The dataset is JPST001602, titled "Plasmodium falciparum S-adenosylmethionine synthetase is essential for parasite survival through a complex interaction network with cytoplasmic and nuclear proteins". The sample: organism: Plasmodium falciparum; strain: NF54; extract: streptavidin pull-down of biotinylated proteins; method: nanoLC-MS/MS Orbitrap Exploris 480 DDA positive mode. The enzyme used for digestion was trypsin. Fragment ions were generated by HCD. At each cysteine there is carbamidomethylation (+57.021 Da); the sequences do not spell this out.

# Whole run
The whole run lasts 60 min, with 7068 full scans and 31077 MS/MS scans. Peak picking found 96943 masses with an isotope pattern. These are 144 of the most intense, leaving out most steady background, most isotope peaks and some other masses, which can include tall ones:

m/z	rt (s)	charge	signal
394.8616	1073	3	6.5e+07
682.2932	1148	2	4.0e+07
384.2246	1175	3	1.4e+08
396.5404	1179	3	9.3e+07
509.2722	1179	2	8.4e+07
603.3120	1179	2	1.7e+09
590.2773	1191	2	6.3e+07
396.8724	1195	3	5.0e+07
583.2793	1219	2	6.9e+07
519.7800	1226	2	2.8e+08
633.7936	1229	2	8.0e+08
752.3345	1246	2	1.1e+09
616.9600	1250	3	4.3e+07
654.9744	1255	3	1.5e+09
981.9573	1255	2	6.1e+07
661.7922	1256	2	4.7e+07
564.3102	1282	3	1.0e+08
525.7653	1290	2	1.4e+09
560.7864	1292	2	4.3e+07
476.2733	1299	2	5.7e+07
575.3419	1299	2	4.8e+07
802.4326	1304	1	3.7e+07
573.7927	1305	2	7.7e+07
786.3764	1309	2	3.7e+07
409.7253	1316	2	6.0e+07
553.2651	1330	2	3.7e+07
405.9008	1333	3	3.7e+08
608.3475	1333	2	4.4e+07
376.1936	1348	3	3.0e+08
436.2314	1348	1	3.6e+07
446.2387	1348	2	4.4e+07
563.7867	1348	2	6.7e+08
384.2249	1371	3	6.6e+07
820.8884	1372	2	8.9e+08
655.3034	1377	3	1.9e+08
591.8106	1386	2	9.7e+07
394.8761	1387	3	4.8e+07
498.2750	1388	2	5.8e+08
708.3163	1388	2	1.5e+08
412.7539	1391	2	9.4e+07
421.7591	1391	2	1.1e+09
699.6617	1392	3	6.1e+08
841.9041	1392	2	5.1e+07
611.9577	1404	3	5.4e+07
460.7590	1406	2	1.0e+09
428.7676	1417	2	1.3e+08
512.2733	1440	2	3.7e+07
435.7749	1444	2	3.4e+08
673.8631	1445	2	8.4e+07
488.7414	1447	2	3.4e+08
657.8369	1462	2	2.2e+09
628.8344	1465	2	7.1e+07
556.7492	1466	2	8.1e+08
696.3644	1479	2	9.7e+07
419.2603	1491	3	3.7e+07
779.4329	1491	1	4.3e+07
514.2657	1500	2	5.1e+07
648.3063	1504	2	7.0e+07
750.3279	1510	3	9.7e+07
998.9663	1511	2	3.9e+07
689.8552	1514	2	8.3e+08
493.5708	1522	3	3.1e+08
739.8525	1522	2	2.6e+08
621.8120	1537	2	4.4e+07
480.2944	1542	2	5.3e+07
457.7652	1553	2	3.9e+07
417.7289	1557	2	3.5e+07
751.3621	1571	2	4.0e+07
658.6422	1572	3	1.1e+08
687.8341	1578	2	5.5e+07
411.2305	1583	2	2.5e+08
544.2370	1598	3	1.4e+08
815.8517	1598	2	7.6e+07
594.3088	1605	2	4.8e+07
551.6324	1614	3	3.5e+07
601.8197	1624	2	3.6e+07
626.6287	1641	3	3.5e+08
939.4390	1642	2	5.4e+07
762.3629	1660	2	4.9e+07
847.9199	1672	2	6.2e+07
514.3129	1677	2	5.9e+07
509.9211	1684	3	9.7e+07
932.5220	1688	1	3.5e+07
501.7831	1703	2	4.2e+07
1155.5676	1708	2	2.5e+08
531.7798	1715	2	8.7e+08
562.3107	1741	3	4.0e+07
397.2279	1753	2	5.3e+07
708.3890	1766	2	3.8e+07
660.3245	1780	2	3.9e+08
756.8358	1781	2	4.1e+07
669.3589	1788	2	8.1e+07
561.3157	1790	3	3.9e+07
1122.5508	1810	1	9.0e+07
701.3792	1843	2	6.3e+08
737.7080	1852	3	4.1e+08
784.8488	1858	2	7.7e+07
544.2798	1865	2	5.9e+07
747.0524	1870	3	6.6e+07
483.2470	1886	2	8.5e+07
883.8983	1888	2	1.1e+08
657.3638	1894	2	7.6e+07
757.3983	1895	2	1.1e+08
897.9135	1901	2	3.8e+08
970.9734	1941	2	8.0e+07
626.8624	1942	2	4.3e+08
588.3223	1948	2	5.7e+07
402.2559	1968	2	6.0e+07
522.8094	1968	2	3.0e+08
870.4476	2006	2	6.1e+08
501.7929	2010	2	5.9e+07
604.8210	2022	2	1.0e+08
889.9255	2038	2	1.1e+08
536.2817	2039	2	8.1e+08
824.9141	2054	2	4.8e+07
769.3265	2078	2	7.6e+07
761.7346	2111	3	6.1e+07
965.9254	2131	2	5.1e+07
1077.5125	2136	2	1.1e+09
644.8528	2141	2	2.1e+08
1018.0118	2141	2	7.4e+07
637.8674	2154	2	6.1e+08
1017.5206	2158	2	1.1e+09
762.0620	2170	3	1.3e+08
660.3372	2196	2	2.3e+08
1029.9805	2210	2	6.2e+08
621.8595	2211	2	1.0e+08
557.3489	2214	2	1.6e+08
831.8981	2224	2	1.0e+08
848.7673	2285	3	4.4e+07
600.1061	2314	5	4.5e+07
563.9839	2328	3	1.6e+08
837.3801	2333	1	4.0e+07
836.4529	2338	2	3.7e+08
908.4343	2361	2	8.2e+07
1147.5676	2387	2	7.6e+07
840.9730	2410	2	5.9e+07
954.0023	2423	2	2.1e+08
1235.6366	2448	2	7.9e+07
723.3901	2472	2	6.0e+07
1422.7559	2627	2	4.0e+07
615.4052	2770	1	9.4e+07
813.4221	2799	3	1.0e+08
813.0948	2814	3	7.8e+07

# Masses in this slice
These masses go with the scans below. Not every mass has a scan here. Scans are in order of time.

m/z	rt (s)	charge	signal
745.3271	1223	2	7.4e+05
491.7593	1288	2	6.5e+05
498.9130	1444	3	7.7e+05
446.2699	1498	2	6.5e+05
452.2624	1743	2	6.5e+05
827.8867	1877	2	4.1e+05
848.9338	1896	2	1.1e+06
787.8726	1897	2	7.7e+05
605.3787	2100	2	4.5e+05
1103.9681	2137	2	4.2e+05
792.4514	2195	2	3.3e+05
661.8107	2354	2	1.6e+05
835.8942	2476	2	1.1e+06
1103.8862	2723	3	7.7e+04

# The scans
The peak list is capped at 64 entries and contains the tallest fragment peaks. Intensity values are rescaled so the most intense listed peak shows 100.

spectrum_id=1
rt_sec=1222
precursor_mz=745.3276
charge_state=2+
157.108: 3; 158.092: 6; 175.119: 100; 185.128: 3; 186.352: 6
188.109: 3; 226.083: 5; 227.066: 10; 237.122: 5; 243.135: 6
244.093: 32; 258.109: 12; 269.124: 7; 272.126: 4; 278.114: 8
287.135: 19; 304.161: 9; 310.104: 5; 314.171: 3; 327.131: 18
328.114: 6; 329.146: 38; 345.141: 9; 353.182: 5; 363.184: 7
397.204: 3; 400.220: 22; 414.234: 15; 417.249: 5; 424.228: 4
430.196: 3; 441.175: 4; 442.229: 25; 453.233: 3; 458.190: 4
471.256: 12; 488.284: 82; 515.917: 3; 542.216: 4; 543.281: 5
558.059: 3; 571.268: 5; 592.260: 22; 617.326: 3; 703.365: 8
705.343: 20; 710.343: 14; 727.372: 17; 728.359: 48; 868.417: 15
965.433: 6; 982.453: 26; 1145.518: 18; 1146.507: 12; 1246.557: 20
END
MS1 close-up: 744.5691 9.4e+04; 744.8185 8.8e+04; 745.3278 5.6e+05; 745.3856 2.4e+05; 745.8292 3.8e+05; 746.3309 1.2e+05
Possible identities: {"DQTYNYINDSEK": 0.99}
What each peak is:
226.083,b(2)-H2O
227.066,b(2)-NH3
244.093,b(2)
327.131,b(3)-H2O
328.114,b(3)-NH3
345.141,b(3)
363.184,y(3)
430.196,int(INDS)
441.175,int(YNY)
592.260,y(5)
705.343,y(6)
868.417,y(7)
965.433,y(8)-NH3
982.453,y(8)
1145.518,y(9)
1246.557,y(10)

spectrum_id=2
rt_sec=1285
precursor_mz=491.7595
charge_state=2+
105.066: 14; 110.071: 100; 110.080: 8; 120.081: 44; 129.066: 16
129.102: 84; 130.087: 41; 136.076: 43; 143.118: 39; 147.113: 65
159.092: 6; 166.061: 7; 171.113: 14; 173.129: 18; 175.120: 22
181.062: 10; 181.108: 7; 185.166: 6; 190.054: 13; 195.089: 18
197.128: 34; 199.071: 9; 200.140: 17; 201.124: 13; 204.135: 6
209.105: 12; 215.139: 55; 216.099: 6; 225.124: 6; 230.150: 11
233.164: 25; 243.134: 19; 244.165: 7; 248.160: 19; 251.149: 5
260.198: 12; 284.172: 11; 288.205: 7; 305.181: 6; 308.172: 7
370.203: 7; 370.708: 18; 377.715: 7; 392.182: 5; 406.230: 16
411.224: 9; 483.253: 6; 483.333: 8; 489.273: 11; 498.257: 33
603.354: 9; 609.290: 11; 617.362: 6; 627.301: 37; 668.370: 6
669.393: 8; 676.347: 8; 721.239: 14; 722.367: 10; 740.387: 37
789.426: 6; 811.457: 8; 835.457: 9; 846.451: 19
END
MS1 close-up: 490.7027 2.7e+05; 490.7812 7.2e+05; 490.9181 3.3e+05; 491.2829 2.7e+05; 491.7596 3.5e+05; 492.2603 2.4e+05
Possible identities: {"EILESYTK": 0.99}
What each peak is:
129.102,y(1)-H2O
130.087,y(1)-NH3
136.076,Y immonium
147.113,y(1)
215.139,a(2)
225.124,b(2)-H2O
230.150,y(2)-H2O
243.134,b(2)
248.160,y(2)
411.224,y(3)
483.253,precursor-NH3 2+
498.257,y(4)
609.290,y(5)-H2O
627.301,y(5)
722.367,y(6)-H2O
740.387,y(6)
835.457,y(7)-H2O

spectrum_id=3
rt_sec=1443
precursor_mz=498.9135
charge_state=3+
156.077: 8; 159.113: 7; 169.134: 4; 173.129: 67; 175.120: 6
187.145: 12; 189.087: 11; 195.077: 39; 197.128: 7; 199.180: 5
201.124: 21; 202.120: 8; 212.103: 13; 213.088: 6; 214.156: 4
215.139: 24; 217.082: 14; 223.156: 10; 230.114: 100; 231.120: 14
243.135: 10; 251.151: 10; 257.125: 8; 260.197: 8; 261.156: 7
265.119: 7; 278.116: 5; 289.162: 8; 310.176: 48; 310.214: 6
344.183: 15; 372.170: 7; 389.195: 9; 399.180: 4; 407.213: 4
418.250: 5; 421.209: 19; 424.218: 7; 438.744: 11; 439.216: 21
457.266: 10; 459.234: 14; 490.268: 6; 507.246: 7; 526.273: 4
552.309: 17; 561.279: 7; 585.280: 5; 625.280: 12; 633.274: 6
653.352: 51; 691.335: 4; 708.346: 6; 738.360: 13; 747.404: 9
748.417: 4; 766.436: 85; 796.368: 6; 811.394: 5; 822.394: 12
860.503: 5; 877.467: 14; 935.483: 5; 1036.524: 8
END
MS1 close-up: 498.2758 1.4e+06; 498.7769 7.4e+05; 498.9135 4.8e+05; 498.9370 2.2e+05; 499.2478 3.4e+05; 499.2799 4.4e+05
Possible identities: {"ISEETLNFHYNK": 0.99}
What each peak is:
173.129,a(2)
201.124,b(2)
261.156,y(2)
389.195,y(9) 3+
424.218,y(3)
561.279,y(4)
708.346,y(5)
822.394,y(6)
935.483,y(7)
1036.524,y(8)

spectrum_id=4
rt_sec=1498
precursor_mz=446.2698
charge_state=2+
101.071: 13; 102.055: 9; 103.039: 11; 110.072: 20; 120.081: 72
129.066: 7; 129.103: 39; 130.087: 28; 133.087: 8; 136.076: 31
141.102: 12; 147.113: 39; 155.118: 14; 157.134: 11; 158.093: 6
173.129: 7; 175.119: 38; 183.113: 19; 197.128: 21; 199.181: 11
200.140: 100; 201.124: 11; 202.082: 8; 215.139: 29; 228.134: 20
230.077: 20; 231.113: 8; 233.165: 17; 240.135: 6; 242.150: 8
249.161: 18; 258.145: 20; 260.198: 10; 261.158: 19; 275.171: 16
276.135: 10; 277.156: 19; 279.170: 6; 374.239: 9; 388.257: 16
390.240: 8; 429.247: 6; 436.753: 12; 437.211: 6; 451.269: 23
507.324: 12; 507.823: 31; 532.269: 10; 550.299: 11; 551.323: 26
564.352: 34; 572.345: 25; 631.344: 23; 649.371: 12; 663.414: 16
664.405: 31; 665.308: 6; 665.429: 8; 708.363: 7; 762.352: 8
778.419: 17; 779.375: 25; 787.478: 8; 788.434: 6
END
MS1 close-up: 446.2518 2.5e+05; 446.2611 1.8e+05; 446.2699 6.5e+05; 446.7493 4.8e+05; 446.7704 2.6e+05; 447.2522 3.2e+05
Possible identities: {"NIIYLQK": 0.50, "NLLYLQK": 0.50}
What each peak is (best match):
101.071,Q immonium
129.103,y(1)-H2O
130.087,y(1)-NH3
136.076,Y immonium
147.113,y(1)
200.140,a(2)
228.134,b(2)
258.145,y(2)-NH3
275.171,y(2)
388.257,y(3)
390.240,int(IIY)
551.323,y(4)
664.405,y(5)

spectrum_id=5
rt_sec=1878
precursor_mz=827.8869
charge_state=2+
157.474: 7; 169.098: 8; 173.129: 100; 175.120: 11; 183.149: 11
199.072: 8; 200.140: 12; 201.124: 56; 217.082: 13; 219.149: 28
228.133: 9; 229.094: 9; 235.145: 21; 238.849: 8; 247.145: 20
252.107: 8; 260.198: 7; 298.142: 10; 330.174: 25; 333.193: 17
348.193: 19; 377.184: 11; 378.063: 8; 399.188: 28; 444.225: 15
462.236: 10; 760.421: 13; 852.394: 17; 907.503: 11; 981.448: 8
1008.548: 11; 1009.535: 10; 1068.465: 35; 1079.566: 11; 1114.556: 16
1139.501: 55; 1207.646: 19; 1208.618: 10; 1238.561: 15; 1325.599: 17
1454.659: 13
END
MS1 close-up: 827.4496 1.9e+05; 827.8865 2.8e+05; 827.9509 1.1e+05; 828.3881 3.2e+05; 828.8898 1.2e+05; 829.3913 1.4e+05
Possible identities: {"SIESVASENFEEWK": 0.99}
What each peak is:
173.129,a(2)
199.072,int(ES-H2O)
201.124,b(2)
217.082,int(ES)
333.193,y(2)
399.188,b(4)-H2O
444.225,y(3)-H2O
462.236,y(3)
852.394,y(6)
981.448,y(7)
1068.465,y(8)
1139.501,y(9)
1238.561,y(10)
1325.599,y(11)
1454.659,y(12)

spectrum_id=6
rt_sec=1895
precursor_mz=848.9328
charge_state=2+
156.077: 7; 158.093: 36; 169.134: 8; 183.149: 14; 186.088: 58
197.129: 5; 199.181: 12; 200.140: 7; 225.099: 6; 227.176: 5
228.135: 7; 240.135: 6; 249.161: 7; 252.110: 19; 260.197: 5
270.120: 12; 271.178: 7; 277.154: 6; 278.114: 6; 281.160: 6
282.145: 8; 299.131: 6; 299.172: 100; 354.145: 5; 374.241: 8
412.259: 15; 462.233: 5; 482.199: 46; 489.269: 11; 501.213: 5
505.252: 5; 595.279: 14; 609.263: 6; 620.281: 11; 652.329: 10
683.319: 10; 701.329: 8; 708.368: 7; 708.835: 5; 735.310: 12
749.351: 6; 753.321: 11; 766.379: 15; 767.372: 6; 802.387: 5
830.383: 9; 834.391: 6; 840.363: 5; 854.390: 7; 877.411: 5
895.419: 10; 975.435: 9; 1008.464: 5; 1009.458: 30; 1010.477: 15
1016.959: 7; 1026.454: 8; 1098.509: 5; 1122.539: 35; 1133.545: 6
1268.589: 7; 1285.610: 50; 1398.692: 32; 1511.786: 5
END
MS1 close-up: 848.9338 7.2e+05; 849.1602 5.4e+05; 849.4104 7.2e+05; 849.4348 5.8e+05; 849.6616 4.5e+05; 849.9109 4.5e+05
Possible identities: {"NAIIYLNENYDNLK": 0.99}
What each peak is:
158.093,a(2)
186.088,b(2)
199.181,int(II-CO)
200.140,int(LN-CO)
227.176,int(II)
228.135,int(LN)
249.161,int(IY-CO)
260.197,y(2)
271.178,a(3)
277.154,int(IY)
278.114,int(NY)
281.160,b(3)-H2O
282.145,b(3)-NH3
299.172,b(3)
374.241,y(3)
412.259,b(4)
489.269,y(4)
652.329,y(5)
749.351,y(6)-NH3
766.379,y(6)
877.411,y(7)-H2O
895.419,y(7)
1009.458,y(8)
1122.539,y(9)
1268.589,y(10)-NH3
1285.610,y(10)
1398.692,y(11)
1511.786,y(12)

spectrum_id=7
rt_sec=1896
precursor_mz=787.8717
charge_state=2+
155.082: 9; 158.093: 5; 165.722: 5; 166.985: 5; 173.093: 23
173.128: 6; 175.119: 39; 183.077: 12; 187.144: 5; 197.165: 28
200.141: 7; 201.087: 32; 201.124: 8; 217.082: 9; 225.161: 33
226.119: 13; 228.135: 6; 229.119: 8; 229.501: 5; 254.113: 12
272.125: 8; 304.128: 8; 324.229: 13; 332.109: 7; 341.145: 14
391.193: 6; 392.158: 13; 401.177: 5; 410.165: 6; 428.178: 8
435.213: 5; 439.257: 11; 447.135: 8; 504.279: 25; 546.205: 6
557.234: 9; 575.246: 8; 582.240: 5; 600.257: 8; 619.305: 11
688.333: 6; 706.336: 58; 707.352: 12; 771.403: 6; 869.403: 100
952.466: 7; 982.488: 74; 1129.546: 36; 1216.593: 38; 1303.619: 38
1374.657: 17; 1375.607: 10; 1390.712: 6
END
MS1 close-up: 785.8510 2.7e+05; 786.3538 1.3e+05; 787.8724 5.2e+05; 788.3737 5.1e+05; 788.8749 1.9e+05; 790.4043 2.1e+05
Possible identities: {"EAASSFLYSDLTDR": 0.99}
What each peak is:
158.093,y(1)-NH3
173.093,a(2)
175.119,y(1)
183.077,b(2)-H2O
201.087,b(2)
201.124,int(DL-CO)
217.082,int(TD)
229.119,int(DL)
254.113,b(3)-H2O
272.125,b(3)
341.145,b(4)-H2O
391.193,y(3)
428.178,b(5)-H2O
504.279,y(4)
575.246,b(6)-H2O
619.305,y(5)
688.333,b(7)-H2O
706.336,b(7)
869.403,b(8)
982.488,y(8)
1129.546,y(9)
1216.593,y(10)
1303.619,y(11)
1374.657,y(12)

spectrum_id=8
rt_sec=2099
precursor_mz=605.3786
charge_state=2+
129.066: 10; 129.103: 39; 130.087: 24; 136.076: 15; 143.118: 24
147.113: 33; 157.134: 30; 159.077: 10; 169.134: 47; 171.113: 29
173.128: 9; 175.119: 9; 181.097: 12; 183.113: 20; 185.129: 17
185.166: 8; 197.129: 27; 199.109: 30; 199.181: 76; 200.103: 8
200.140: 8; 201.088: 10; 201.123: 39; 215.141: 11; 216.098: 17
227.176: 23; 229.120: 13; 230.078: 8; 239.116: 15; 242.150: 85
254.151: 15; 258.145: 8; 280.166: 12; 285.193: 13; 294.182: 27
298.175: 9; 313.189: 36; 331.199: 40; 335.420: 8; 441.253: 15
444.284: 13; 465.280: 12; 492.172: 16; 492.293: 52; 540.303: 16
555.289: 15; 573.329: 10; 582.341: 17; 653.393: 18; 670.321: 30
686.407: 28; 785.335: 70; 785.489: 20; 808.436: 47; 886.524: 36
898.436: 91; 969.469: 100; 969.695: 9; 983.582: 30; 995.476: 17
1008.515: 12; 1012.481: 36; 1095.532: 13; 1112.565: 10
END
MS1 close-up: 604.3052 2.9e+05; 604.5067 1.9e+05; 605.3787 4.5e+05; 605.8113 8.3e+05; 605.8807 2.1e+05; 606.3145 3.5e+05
Possible identities: {"ILPTVLEIPSK": 0.99}
What each peak is:
129.103,y(1)-H2O
130.087,y(1)-NH3
147.113,y(1)
199.181,a(2)
227.176,b(2)
280.166,int(PTV-H2O)
298.175,int(PTV)
313.189,y(3)-H2O
331.199,y(3)
444.284,y(4)
492.293,y(9) 2+
540.303,int(PTVLE)
573.329,y(5)
653.393,int(PTVLEI)
686.407,y(6)
785.489,y(7)
886.524,y(8)
983.582,y(9)

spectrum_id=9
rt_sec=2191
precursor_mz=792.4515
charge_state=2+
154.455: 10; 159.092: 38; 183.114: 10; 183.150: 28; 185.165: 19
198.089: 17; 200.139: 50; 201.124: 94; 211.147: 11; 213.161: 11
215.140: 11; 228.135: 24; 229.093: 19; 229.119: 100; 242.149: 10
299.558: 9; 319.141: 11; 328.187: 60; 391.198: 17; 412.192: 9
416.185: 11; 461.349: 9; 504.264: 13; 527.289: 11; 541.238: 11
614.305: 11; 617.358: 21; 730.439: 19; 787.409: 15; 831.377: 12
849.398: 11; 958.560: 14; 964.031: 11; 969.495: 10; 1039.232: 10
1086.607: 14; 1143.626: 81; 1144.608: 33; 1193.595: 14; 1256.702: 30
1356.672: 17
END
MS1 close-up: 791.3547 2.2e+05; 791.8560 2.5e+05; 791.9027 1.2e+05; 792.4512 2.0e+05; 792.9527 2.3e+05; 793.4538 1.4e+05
Possible identities: {"DIVIGQEVIIEEVK": 0.99}
What each peak is:
185.165,int(IV-CO)
201.124,a(2)
213.161,int(IV)
229.119,b(2)
328.187,b(3)
504.264,y(4)
617.358,y(5)
730.439,y(6)
958.560,y(8)
1086.607,y(9)
1143.626,y(10)
1256.702,y(11)

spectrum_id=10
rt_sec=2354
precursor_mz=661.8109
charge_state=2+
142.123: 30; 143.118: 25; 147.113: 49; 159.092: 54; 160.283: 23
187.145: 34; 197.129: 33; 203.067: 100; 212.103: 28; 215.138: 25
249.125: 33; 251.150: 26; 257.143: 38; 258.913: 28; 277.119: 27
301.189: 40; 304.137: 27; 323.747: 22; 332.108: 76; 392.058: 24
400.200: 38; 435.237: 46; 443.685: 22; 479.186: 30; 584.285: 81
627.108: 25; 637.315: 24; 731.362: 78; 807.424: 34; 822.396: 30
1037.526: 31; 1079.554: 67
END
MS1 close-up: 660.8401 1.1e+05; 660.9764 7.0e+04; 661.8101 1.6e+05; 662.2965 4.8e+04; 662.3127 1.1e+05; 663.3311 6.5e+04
Possible identities: {"SDEFLFPSHLM": 0.99}
What each peak is:
203.067,b(2)
332.108,b(3)
400.200,y(3)
435.237,int(PSHL)
584.285,y(5)
731.362,y(6)

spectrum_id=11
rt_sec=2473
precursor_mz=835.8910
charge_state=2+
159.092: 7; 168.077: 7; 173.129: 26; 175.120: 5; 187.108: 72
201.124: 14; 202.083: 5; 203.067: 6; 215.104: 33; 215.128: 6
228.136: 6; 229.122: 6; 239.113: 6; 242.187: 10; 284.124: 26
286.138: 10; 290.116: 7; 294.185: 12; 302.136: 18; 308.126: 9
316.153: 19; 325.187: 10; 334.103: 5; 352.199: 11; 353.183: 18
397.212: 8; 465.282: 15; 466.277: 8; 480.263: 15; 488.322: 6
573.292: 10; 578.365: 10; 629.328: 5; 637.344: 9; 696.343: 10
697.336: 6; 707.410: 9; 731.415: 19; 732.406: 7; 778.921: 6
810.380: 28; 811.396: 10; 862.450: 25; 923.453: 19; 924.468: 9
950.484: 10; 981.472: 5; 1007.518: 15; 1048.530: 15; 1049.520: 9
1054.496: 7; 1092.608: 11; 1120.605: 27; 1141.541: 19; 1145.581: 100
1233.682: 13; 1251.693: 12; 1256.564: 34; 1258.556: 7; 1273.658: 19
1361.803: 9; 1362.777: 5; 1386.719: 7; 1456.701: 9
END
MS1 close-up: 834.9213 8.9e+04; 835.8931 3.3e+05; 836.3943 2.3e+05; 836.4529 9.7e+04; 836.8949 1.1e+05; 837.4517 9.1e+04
Possible identities: {"DVSLDSMINSEWFK": 0.99}
What each peak is:
159.092,W immonium
187.108,a(2)
215.104,b(2)
284.124,b(3)-H2O
294.185,y(2)
302.136,b(3)
316.153,int(SLD)
397.212,b(4)-H2O
480.263,y(3)
696.343,y(5)
810.380,y(6)
923.453,y(7)
1054.496,y(8)
1141.541,y(9)
1256.564,y(10)
1456.701,y(12)

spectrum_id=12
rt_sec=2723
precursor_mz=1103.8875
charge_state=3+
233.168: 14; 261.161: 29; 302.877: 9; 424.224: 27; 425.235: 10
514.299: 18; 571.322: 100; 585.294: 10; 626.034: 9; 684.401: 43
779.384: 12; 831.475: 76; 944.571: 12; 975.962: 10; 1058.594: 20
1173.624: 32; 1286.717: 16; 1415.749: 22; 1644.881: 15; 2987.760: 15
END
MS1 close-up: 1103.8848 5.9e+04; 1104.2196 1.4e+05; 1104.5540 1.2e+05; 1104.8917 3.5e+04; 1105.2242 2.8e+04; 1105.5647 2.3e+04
Possible identities: {"IFYISAVNNEGESNQDIELDNIFLGPIER": 0.90}
What each peak is:
233.168,a(2)
261.161,b(2)
424.224,b(3)
514.299,y(4)
571.322,y(5)
684.401,y(6)
831.475,y(7)
944.571,y(8)
1058.594,y(9)
1173.624,y(10)
1286.717,y(11)
1415.749,y(12)

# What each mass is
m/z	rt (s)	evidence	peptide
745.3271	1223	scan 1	DQTYNYINDSEK
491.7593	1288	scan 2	EILESYTK
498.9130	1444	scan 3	ISEETLNFHYNK
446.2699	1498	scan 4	NIIYLQK (I or L uncertain)
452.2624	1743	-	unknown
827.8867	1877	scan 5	SIESVASENFEEWK
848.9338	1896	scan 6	NAIIYLNENYDNLK
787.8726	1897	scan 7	EAASSFLYSDLTDR
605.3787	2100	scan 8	ILPTVLEIPSK
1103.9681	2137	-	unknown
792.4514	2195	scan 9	DIVIGQEVIIEEVK
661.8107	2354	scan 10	SDEFLFPSHLM
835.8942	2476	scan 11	DVSLDSMINSEWFK
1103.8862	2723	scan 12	IFYISAVNNEGESNQDIELDNIFLGPIER